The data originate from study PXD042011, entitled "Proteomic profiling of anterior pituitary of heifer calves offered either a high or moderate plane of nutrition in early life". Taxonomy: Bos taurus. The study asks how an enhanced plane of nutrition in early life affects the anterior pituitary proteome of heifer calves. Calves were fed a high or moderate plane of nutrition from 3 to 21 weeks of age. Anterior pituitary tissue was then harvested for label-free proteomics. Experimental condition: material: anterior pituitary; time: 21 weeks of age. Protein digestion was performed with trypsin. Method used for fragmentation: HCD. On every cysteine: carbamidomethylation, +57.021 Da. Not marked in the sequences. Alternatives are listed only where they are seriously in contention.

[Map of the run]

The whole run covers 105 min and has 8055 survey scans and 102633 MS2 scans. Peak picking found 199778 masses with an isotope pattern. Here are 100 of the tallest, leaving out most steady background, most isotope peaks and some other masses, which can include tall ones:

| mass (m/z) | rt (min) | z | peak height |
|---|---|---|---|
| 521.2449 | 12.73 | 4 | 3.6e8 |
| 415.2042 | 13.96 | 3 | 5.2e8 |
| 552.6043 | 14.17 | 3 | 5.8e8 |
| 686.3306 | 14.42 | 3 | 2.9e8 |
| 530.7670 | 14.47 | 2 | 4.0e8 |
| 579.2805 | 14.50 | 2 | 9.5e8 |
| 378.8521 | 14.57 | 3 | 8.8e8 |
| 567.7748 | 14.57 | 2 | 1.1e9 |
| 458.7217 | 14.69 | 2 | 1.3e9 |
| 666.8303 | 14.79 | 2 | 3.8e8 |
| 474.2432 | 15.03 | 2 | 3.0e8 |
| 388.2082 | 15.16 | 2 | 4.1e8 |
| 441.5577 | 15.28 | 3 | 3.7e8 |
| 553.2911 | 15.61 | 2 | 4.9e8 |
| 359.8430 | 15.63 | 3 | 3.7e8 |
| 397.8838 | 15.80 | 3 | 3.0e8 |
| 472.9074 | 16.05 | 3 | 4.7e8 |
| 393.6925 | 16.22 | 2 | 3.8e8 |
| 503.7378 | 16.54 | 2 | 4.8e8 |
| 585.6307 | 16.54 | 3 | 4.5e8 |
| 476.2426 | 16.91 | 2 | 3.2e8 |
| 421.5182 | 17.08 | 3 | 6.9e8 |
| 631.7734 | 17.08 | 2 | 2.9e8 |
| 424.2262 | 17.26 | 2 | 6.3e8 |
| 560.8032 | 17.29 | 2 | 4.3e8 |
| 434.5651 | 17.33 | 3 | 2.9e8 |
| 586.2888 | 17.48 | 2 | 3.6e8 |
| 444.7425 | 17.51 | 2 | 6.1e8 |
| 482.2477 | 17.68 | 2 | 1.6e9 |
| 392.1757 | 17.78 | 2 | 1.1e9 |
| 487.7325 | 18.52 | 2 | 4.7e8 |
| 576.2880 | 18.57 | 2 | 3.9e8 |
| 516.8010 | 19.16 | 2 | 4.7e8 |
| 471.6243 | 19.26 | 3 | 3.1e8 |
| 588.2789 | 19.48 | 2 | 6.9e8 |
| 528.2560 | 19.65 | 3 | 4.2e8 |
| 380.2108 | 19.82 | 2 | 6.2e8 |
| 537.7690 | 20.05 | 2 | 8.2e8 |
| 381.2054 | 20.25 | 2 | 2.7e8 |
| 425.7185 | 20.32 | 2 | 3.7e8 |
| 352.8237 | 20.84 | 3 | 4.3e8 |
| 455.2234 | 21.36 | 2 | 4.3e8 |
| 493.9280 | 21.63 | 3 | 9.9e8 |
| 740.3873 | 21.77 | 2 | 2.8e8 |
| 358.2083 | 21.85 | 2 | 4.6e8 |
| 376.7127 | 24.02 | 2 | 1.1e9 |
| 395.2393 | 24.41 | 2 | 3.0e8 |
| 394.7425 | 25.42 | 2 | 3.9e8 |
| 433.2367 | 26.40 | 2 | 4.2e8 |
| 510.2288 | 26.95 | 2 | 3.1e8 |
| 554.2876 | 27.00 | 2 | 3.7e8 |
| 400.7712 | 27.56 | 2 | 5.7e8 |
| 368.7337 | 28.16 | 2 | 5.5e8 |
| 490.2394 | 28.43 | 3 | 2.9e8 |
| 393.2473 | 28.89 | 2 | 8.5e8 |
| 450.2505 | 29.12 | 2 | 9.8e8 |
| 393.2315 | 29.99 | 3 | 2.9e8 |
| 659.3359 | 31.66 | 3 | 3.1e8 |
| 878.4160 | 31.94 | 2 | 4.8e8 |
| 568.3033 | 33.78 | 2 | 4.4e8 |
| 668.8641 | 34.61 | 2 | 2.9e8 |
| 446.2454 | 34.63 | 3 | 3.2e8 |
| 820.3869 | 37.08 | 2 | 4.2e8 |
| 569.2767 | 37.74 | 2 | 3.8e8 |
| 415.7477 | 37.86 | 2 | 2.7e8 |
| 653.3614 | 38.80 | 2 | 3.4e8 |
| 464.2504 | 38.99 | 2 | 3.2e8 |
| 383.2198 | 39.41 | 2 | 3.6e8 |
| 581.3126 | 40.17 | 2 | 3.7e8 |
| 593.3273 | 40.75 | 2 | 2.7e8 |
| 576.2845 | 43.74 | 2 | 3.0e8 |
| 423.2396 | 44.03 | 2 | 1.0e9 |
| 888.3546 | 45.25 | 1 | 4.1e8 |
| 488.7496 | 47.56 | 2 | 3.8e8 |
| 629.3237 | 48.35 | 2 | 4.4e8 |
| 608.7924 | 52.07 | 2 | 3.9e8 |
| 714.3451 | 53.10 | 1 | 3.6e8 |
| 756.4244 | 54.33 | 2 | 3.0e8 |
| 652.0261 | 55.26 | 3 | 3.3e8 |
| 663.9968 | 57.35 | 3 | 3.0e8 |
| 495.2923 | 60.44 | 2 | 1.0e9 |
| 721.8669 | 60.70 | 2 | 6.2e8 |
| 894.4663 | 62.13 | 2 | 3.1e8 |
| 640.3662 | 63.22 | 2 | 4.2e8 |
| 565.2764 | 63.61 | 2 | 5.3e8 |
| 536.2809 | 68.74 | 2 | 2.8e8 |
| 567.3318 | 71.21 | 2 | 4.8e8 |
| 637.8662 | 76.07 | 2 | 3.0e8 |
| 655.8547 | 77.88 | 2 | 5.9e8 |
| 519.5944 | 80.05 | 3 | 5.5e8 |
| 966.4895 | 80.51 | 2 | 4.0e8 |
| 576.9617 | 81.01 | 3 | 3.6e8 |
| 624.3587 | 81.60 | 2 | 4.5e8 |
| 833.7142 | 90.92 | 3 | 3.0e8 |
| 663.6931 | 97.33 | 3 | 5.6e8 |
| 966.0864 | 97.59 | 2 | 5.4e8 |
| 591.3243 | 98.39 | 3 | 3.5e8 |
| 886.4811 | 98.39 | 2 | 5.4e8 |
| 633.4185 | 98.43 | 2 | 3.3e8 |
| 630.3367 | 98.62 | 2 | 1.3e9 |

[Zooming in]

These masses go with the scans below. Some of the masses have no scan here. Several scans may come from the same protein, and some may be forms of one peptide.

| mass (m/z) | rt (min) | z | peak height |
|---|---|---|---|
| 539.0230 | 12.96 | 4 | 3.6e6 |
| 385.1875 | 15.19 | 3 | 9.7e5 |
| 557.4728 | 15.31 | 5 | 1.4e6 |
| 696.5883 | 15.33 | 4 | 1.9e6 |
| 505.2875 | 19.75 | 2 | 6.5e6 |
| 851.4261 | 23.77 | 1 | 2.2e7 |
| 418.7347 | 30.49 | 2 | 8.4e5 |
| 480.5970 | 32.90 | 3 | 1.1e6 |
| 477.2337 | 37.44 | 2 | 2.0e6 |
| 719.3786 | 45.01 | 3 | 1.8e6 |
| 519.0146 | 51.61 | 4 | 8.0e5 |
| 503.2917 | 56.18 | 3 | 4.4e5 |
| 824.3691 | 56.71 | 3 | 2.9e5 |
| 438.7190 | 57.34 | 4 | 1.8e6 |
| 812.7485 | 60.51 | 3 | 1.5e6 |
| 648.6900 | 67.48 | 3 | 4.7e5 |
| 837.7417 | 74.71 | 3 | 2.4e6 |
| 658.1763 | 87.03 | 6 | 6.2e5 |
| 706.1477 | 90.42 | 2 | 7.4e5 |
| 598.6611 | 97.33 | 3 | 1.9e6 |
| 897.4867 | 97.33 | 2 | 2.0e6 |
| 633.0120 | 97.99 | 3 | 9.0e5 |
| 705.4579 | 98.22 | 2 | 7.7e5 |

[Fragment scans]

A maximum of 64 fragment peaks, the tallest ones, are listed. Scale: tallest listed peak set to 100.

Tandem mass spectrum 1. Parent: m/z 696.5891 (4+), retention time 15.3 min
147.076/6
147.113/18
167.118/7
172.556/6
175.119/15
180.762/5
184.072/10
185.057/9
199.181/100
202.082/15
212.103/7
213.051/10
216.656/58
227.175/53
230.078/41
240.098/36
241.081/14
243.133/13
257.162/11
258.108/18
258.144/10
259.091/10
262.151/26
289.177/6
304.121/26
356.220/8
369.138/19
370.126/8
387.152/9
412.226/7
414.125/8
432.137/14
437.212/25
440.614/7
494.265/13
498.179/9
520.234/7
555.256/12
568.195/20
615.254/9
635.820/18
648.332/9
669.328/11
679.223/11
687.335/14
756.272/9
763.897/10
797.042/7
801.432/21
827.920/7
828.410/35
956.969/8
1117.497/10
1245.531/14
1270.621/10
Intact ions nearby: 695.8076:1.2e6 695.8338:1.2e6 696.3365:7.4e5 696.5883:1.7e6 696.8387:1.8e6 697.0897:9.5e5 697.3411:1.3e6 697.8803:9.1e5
Interpretation: ILEQEEEEEQAGKPGEPNKKEESR
Confidence: good, 90%
From: Serrate RNA effector molecule homolog (SRRT, A4IFB1)
What each peak is: 175.119 y1; 262.151 y2; 520.234 y4; 648.332 y5; 494.265 y8++; 1270.621 y11; 635.820 y11++; 763.897 y14++; 827.920 y15++; 956.969 y17++; 227.175 b2; 356.220 b3; 199.181 a2; 257.162 int(AGK); 369.138 int(EQE-H2O); 387.152 int(EQE)

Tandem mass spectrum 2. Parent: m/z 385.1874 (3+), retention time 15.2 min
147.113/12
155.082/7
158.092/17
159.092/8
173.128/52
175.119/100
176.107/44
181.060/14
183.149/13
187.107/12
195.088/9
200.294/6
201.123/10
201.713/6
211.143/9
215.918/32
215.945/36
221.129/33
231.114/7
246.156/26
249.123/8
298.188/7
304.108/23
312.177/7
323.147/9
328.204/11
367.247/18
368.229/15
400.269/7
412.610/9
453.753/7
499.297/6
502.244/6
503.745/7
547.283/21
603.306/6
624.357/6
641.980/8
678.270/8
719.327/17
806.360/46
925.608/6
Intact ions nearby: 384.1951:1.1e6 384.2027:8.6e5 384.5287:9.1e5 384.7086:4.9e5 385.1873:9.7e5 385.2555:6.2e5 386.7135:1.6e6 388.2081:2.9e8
Interpretation: FTVSGDERDK
Confidence: firm, 99%
From: N-acylethanolamine-hydrolyzing acid amidase (NAAA, A0AAA9TFI7)
What each peak is: 147.113 y1; 547.283 y4; 719.327 y6; 806.360 y7; 503.745 y9++; 249.123 b2; 323.147 y5-NH3++; 231.114 b2-H2O; 221.129 a2

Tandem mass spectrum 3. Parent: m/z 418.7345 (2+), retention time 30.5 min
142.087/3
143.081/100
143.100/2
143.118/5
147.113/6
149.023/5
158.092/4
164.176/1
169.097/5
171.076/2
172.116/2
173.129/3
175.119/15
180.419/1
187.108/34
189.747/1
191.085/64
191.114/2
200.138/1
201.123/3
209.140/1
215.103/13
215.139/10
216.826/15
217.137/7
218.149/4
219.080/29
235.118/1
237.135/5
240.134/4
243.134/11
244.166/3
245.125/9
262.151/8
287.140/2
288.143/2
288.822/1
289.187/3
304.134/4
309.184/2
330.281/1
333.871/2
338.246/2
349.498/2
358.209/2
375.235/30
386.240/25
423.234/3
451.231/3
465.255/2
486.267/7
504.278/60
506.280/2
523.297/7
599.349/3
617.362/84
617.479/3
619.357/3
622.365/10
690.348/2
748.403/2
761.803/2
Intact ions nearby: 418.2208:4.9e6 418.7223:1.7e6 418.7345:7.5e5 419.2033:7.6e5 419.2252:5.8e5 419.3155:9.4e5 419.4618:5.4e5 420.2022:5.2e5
Interpretation: DVVHPAAK
Confidence: firm, 99%
From: T-complex protein 1 subunit eta (CCT7, Q2NKZ1)
What each peak is: 147.113 y1; 218.149 y2; 289.187 y3; 386.240 y4; 523.297 y5; 262.151 y5++; 622.365 y6; 215.103 b2; 451.231 b4; 690.348 b7; 200.138 y2-H2O; 201.123 y2-NH3; 187.108 a2; 423.234 a4

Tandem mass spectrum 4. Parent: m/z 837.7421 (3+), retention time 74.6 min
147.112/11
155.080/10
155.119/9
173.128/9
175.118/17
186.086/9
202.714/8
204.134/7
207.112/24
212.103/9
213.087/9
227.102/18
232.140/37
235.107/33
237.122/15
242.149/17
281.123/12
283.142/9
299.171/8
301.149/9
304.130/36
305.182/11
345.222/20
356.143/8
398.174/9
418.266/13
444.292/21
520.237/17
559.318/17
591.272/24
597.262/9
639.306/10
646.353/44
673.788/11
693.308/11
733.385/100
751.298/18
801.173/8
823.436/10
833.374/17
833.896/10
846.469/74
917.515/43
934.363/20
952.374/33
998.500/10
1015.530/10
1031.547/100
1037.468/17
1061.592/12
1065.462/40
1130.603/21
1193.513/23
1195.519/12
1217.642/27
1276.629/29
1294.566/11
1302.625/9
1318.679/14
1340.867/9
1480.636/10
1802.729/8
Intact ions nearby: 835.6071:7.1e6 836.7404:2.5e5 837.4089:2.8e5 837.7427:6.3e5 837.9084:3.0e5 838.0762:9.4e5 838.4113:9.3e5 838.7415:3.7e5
Interpretation: RTMMACGGSIQTSVNALSSDVLGR
Confidence: firm, 99%
From: T-complex protein 1 subunit eta (CCT7, Q2NKZ1)
What each peak is: 175.118 y1; 232.140 y2; 345.222 y3; 444.292 y4; 559.318 y5; 646.353 y6; 733.385 y7; 846.469 y8; 917.515 y9; 1031.547 y10; 1130.603 y11; 1217.642 y12; 1318.679 y13; 520.237 b4; 591.272 b5; 751.298 b6; 952.374 b9; 1065.462 b10; 1193.513 b11; 597.262 b11++; 1294.566 b12; 833.374 b16++; 934.363 b9-H2O; 1037.468 a10; 186.086 int(NA); 242.149 int(IQ); 299.171 int(NAL); 301.149 int(SVN)

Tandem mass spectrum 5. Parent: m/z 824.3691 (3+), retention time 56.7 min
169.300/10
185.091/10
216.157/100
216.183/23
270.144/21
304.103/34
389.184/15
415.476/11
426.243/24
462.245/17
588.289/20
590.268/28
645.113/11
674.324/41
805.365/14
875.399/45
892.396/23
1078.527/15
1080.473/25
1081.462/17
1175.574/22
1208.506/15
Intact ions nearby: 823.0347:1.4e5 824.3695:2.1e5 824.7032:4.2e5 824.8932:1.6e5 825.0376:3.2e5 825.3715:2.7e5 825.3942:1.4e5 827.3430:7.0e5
Interpretation: RNSMTPSTPYQQGMSMPDVMGR
Confidence: good, 90%
From: AT-rich interaction domain 1B (ARID1B, A0A3Q1MXM3)
What each peak is: 462.245 y4; 674.324 y6; 805.365 y7; 892.396 y8; 1208.506 y11; 590.268 b5; 875.399 b8

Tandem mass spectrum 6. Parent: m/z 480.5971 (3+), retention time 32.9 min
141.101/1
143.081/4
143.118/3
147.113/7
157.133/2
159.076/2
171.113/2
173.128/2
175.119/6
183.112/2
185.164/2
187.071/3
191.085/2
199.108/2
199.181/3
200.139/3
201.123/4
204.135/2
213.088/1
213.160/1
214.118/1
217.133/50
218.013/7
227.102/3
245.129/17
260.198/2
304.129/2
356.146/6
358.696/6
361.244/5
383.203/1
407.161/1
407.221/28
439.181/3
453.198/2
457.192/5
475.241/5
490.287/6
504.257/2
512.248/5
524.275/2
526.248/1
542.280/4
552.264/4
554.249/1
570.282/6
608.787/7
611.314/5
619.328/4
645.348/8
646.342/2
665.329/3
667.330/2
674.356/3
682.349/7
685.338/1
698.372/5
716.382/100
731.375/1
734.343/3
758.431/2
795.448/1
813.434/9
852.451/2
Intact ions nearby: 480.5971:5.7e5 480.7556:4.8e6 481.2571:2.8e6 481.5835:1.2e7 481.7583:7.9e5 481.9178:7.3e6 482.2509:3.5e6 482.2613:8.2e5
Interpretation: RPEEVALGLYHR
Confidence: good, 90%
From: Mitochondrial potassium channel (CCDC51, Q5E9Q3)
What each peak is: 175.119 y1; 475.241 y3; 645.348 y5; 758.431 y6; 383.203 b3; 512.248 b4; 611.314 b5; 682.349 b6; 852.451 b8; 665.329 b6-NH3
Likely interfering peptide: FPPEETLK/2 at m/z 480.76, with 147.113 y1; 245.129 b2; 260.198 y2; 361.244 y3; 490.287 y4; 619.328 y5; 716.382 y6; 813.434 y7

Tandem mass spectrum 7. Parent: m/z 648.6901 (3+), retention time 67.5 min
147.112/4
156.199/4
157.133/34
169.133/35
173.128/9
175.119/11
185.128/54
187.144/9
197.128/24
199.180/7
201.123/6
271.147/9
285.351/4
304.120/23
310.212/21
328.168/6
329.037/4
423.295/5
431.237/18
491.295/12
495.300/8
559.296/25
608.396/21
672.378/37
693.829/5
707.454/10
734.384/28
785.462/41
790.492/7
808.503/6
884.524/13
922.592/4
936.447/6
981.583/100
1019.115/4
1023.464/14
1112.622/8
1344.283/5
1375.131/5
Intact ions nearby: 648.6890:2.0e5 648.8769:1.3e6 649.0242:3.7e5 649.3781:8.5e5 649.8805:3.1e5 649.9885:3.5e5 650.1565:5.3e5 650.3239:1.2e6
Interpretation: RVAPALVTLSSDPEFSVR
Confidence: good, 90%
From: RAB11-binding protein RELCH (RELCH, A0A3Q1M6S1)
What each peak is: 175.119 y1; 734.384 y6; 936.447 y8; 1023.464 y9; 495.300 b5; 608.396 b6; 707.454 b7; 808.503 b8; 790.492 b8-H2O
Likely interfering peptide: ALMPVLLQGQAR/2 at m/z 648.88, with 185.128 b2; 431.237 y4; 559.296 y5; 672.378 y6; 785.462 y7; 981.583 y9; 1112.622 y10

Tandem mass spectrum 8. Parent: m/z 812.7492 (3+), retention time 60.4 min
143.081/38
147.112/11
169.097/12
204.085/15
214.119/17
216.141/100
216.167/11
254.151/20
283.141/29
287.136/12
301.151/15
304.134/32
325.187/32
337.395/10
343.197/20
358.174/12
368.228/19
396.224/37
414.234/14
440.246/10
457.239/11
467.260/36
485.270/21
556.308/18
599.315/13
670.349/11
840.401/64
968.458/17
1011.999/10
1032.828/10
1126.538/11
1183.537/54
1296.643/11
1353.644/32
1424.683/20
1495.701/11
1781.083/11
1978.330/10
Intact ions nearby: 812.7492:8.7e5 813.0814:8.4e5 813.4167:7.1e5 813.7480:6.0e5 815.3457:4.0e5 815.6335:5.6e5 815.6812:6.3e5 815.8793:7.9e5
Interpretation: AAASLAAVSGAAAAGLGSAQPAEMGAHK
Confidence: firm, 99%
From: Interferon regulatory factor 2 binding protein 2 (IRF2BP2, G3MXD0)
What each peak is: 147.112 y1; 840.401 y8; 968.458 y9; 1126.538 y11; 1183.537 y12; 1296.643 y13; 1353.644 y14; 1424.683 y15; 1011.999 y23++; 143.081 b2; 214.119 b3; 301.151 b4; 414.234 b5; 485.270 b6; 556.308 b7; 283.141 b4-H2O; 396.224 b5-H2O; 467.260 b6-H2O; 169.097 int(PA); 287.136 int(SAQ); 343.197 int(AASL)

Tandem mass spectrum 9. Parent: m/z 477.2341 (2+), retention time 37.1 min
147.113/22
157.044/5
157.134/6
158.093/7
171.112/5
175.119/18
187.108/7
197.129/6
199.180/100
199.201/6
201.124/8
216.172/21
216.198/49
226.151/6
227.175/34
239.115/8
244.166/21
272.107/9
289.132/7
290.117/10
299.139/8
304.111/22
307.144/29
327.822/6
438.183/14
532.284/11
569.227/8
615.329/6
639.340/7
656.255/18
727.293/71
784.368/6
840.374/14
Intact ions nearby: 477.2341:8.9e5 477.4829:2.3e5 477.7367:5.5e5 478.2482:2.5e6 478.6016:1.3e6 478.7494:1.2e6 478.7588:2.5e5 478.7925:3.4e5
Interpretation: LLASMMCK
Confidence: firm, 99%
From: Phosphoribosyl pyrophosphate synthase-associated protein 2 (PRPSAP2, A2VDS0)
What each peak is: 147.113 y1; 307.144 y2; 438.183 y3; 569.227 y4; 656.255 y5; 727.293 y6; 840.374 y7; 227.175 b2; 289.132 y2-H2O; 290.117 y2-NH3; 199.180 a2

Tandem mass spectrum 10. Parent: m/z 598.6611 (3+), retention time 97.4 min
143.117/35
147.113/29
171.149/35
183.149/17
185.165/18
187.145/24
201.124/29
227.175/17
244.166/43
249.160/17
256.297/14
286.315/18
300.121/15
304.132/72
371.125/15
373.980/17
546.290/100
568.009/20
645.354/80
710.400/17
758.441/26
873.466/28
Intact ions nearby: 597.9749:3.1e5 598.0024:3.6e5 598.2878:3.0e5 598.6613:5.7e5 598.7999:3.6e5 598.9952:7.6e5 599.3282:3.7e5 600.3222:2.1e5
Interpretation: TPLIADVYYIVGGTSPK
Confidence: good, 90%
From: N-acylethanolamine-hydrolyzing acid amidase (NAAA, A0AAA9TFI7)
What each peak is: 147.113 y1; 244.166 y2; 546.290 y6; 645.354 y7; 758.441 y8; 710.400 b7; 873.466 b8; 227.175 int(LI)

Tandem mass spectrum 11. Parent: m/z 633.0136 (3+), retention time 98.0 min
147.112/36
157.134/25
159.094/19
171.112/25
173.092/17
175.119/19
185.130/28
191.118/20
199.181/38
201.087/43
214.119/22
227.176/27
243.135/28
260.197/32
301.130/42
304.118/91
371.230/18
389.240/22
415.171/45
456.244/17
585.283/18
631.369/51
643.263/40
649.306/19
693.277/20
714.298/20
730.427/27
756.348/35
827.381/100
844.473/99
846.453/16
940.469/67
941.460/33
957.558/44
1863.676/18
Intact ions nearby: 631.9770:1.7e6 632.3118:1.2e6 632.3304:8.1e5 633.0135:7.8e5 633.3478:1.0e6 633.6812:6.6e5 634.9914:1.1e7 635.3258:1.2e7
Interpretation: YHNPMIALLNVELELK
Confidence: firm, 99%
From: T-complex protein 1 subunit eta (CCT7, Q2NKZ1)
What each peak is: 147.112 y1; 260.197 y2; 389.240 y3; 631.369 y5; 730.427 y6; 844.473 y7; 957.558 y8; 301.130 b2; 415.171 b3; 643.263 b5; 756.348 b6; 827.381 b7; 940.469 b8; 371.230 y3-H2O; 157.134 int(IA-CO); 185.130 int(IA); 199.181 int(LL-CO); 214.119 int(NV); 227.176 int(LL); 243.135 int(EL); 456.244 int(LNVE)

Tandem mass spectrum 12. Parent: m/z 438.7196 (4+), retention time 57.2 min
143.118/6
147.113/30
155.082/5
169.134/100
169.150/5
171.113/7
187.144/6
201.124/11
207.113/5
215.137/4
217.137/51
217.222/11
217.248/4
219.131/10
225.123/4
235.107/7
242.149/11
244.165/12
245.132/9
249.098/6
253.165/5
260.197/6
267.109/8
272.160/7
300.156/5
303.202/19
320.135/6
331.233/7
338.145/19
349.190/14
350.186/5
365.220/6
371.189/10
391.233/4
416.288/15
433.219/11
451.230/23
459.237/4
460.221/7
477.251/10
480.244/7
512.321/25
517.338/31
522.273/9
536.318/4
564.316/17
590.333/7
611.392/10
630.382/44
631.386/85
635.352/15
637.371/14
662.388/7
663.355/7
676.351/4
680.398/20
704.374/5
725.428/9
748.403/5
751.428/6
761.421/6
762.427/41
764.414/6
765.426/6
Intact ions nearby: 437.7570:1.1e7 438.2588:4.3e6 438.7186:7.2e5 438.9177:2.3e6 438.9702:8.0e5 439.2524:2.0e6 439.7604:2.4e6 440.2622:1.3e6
Interpretation: not identified

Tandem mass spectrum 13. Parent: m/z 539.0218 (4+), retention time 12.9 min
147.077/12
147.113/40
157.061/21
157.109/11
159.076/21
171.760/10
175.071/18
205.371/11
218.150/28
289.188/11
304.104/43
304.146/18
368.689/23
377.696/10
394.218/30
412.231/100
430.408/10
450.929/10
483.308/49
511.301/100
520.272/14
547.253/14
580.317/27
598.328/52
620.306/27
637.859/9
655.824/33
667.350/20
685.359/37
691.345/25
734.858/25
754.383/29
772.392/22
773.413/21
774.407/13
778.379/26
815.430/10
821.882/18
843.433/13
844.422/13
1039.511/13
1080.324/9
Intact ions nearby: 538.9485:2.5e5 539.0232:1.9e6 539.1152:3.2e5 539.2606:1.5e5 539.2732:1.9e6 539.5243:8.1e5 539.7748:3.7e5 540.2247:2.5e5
Interpretation: RPASVSSSAAAEHEQREAAAK
Confidence: firm, 99%
From: Interferon regulatory factor 2 binding protein 2 (IRF2BP2, G3MXD0)
What each peak is: 147.113 y1; 218.150 y2; 289.188 y3; 773.413 y7; 1039.511 y9; 520.272 y9++; 620.306 y11++; 655.824 y12++; 691.345 y13++; 734.858 y14++; 778.379 y15++; 821.882 y16++; 412.231 b4; 511.301 b5; 598.328 b6; 685.359 b7; 772.392 b8; 843.433 b9; 394.218 b4-H2O; 580.317 b6-H2O; 667.350 b7-H2O; 754.383 b8-H2O; 377.696 b8-H2O++; 815.430 a9; 147.077 int(SS-CO); 157.061 int(SS-H2O); 159.076 int(AS); 175.071 int(SS)

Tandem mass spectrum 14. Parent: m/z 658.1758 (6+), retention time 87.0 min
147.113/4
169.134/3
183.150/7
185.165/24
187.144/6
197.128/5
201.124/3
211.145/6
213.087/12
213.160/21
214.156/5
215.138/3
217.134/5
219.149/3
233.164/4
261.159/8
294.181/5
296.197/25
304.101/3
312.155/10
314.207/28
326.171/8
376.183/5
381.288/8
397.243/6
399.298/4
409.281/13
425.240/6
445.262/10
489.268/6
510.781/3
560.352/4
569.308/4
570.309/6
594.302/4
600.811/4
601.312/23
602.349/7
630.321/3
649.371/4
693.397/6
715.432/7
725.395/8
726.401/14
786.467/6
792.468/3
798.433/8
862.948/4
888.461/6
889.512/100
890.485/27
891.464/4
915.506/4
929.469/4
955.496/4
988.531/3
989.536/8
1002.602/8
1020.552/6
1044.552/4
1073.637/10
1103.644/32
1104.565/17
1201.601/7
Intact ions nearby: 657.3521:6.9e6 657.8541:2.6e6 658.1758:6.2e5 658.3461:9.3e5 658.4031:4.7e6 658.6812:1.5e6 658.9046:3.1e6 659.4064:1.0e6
Interpretation: GVPVLHLIATPFPSVWHTSDDSEANLHPPTVHNLSR with an M+3 precursor
Confidence: speculative, 35%
Alternatives: another sequence or form, fair, 65%
From: Glutaminyl-peptide cyclotransferase-like protein (QPCTL, Q0V8G3), if the peptide is right
What each peak is: 489.268 y4; 725.395 y6; 1020.552 y9; 510.781 y9++; 570.309 y10-H2O++; 726.401 y6 isotope

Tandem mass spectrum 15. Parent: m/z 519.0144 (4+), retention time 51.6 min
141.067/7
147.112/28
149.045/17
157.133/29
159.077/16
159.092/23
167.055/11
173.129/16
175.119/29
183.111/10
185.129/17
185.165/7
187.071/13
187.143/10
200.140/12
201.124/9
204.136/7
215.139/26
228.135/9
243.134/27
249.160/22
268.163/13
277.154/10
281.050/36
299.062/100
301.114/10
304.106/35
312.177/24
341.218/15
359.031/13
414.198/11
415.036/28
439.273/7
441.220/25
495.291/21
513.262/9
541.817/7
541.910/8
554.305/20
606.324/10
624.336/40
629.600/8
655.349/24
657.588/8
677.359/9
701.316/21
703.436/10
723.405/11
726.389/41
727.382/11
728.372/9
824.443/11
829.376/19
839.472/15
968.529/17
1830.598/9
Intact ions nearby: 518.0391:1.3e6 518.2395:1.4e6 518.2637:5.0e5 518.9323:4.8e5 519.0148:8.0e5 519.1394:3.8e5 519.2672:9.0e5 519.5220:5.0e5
Interpretation: ISRDDNQYLELATLEHR
Confidence: firm, 99%
From: Mitochondrial potassium channel (CCDC51, Q5E9Q3)
What each peak is: 175.119 y1; 312.177 y2; 441.220 y3; 554.305 y4; 655.349 y5; 726.389 y6; 839.472 y7; 201.124 b2; 701.316 b6; 829.376 b7; 183.111 b2-H2O; 173.129 a2

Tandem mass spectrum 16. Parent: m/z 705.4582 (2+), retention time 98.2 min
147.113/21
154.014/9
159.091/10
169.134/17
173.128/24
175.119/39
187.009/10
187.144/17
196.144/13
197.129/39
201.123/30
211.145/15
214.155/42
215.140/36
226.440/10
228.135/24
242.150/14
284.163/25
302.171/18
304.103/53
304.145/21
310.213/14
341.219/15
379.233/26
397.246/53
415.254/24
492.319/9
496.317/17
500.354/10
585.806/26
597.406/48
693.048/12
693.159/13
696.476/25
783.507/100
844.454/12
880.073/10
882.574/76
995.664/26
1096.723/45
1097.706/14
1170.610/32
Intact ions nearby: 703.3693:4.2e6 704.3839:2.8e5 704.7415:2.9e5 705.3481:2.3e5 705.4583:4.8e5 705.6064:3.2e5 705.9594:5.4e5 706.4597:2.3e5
Interpretation: ISITLVSVPLIVR
Confidence: firm, 99%
From: Chromosome 20 open reading frame 108 ortholog (FAM210B, A1A4K7)
What each peak is: 175.119 y1; 500.354 y4; 597.406 y5; 696.476 y6; 783.507 y7; 882.574 y8; 995.664 y9; 1096.723 y10; 201.123 b2; 415.254 b4; 397.246 b4-H2O; 173.128 a2; 169.134 int(VP-CO); 187.144 int(IT-CO); 197.129 int(VP); 211.145 int(PL); 215.140 int(IT); 302.171 int(SIT); 310.213 int(VPL)

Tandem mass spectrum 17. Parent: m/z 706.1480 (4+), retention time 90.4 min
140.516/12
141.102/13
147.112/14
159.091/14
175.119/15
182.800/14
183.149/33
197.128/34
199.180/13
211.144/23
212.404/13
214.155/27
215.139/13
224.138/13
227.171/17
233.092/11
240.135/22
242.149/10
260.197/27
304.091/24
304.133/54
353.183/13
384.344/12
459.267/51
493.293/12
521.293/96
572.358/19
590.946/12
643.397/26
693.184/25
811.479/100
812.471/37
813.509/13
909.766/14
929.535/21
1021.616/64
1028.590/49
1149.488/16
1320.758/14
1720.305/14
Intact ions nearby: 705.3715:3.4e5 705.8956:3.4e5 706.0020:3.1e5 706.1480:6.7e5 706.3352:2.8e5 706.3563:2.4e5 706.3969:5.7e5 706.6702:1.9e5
Interpretation: RGHAVPPTLVPLMNGSATPLPAALGLGGR with an M+1 precursor
Confidence: good, 90%
From: Interferon regulatory factor 2 binding protein 2 (IRF2BP2, G3MXD0)
What each peak is: 175.119 y1; 459.267 y5; 572.358 y6; 643.397 y7; 811.479 y9; 1021.616 y11; 521.293 b5; 929.535 b9; 1028.590 b10; 183.149 int(PL-CO); 197.128 int(VP); 211.144 int(PL); 215.139 int(TL); 240.135 int(PAA); 242.149 int(ALG)

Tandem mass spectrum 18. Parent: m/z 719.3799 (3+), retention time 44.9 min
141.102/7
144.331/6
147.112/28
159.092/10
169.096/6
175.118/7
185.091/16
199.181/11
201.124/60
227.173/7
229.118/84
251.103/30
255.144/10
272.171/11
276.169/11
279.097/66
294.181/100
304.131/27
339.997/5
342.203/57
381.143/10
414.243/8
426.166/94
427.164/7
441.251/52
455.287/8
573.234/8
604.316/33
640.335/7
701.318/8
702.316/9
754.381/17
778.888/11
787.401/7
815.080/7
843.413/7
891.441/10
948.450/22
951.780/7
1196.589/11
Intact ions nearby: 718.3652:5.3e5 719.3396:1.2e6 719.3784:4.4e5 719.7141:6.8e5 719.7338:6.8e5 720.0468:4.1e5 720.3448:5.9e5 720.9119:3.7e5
Interpretation: DLLLQQQQQLGHGGPEAAPR
Confidence: firm, 99%
From: Interferon regulatory factor 2 binding protein 2 (IRF2BP2, G3MXD0)
What each peak is: 175.118 y1; 272.171 y2; 414.243 y4; 640.335 y6; 754.381 y8; 891.441 y9; 948.450 y10; 787.401 y15++; 229.118 b2; 342.203 b3; 455.287 b4; 255.144 y2-NH3; 778.888 y15-NH3++; 201.124 a2

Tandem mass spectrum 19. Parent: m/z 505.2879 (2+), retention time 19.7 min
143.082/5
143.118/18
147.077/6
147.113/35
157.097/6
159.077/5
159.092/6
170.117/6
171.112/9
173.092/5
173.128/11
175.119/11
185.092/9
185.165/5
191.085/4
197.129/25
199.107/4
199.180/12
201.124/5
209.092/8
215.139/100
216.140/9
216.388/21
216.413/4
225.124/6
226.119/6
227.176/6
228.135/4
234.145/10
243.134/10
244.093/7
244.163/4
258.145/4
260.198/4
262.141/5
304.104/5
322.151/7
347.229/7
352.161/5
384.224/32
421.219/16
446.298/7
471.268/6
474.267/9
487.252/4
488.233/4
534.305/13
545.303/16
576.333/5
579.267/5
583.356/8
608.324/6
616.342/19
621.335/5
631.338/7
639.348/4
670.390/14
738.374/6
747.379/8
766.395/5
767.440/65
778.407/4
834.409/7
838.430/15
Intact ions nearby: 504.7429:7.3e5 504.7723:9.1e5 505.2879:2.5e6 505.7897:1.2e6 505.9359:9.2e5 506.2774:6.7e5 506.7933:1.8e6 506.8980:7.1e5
Interpretation: EIPSHVLSK
Confidence: firm, 99%
From: Elongin-C (ELOC, Q2KII4)
What each peak is: 147.113 y1; 234.145 y2; 347.229 y3; 446.298 y4; 583.356 y5; 670.390 y6; 767.440 y7; 384.224 y7++; 243.134 b2; 225.124 b2-H2O; 215.139 a2; 157.097 int(PS-CO); 173.128 int(LS-CO); 185.092 int(PS); 201.124 int(LS); 322.151 int(PSH); 421.219 int(PSHV); 534.305 int(PSHVL); 621.335 int(PSHVLS); 216.140 a2 isotope

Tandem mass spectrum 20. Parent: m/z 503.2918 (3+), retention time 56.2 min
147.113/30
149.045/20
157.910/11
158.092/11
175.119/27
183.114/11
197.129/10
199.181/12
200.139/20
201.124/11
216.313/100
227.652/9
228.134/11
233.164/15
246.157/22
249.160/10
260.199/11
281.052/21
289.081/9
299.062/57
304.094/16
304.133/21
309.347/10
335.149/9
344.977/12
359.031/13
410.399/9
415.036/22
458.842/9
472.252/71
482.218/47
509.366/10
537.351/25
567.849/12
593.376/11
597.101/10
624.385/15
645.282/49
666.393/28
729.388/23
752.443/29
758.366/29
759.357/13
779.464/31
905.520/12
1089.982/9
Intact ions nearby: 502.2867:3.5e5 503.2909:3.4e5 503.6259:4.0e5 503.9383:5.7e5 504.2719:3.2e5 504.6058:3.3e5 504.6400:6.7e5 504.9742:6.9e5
Interpretation: ELRGPLIGSLPEAR
Confidence: good, 90%
From: Glutaminyl-peptide cyclotransferase-like protein (QPCTL, Q0V8G3)
What each peak is: 175.119 y1; 246.157 y2; 472.252 y4; 729.388 y7; 666.393 b6; 158.092 y1-NH3; 905.520 b9-H2O

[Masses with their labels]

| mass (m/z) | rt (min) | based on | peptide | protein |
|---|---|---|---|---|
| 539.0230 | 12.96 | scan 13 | RPASVSSSAAAEHEQREAAAK | IRF2BP2 |
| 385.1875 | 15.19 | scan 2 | FTVSGDERDK | NAAA |
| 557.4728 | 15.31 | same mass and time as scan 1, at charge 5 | ILEQEEEEEQAGKPGEPNKKEESR | SRRT |
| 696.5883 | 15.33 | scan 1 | ILEQEEEEEQAGKPGEPNKKEESR | SRRT |
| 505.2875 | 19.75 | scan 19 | EIPSHVLSK | ELOC |
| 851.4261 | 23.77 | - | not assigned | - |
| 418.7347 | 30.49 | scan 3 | DVVHPAAK | CCT7 |
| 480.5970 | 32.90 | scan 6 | RPEEVALGLYHR | CCDC51 |
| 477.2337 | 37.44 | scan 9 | LLASMMCK | PRPSAP2 |
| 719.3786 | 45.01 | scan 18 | DLLLQQQQQLGHGGPEAAPR | IRF2BP2 |
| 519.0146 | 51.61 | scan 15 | ISRDDNQYLELATLEHR | CCDC51 |
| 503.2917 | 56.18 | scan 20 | ELRGPLIGSLPEAR | QPCTL |
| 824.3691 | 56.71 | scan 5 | RNSMTPSTPYQQGMSMPDVMGR | ARID1B |
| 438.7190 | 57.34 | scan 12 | not assigned | - |
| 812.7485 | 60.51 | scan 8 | AAASLAAVSGAAAAGLGSAQPAEMGAHK | IRF2BP2 |
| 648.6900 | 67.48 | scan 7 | RVAPALVTLSSDPEFSVR | RELCH |
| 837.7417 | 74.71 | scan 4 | RTMMACGGSIQTSVNALSSDVLGR | CCT7 |
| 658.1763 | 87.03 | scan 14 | GVPVLHLIATPFPSVWHTSDDSEANLHPPTVHNLSR with an M+3 precursor (only a guess) | QPCTL, if the peptide is right |
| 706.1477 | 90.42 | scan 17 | RGHAVPPTLVPLMNGSATPLPAALGLGGR with an M+1 precursor | IRF2BP2 |
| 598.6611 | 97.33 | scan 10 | TPLIADVYYIVGGTSPK | NAAA |
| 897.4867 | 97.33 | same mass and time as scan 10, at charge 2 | TPLIADVYYIVGGTSPK | NAAA |
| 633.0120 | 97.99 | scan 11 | YHNPMIALLNVELELK | CCT7 |
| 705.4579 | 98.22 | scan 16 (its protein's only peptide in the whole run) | ISITLVSVPLIVR | FAM210B (rests on one peptide) |

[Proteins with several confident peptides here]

- Scans 2 and 10: 2 peptides of N-acylethanolamine-hydrolyzing acid amidase (NAAA, A0AAA9TFI7). These scans cover residues 189-198 and 240-256 of its 359 residues.
- Scans 3, 4 and 11: 3 peptides of T-complex protein 1 subunit eta (CCT7, Q2NKZ1). These scans cover residues 70-77, 232-247 and 321-344 of its 543 residues.
- Scans 6 and 15: 2 peptides of Mitochondrial potassium channel (CCDC51, Q5E9Q3). These scans cover residues 43-54 and 135-151 of its 404 residues.
- Scans 8, 13, 17 and 18: 4 peptides of Interferon regulatory factor 2 binding protein 2 (IRF2BP2, G3MXD0). These scans cover residues 90-109 and 181-258 of its 588 residues.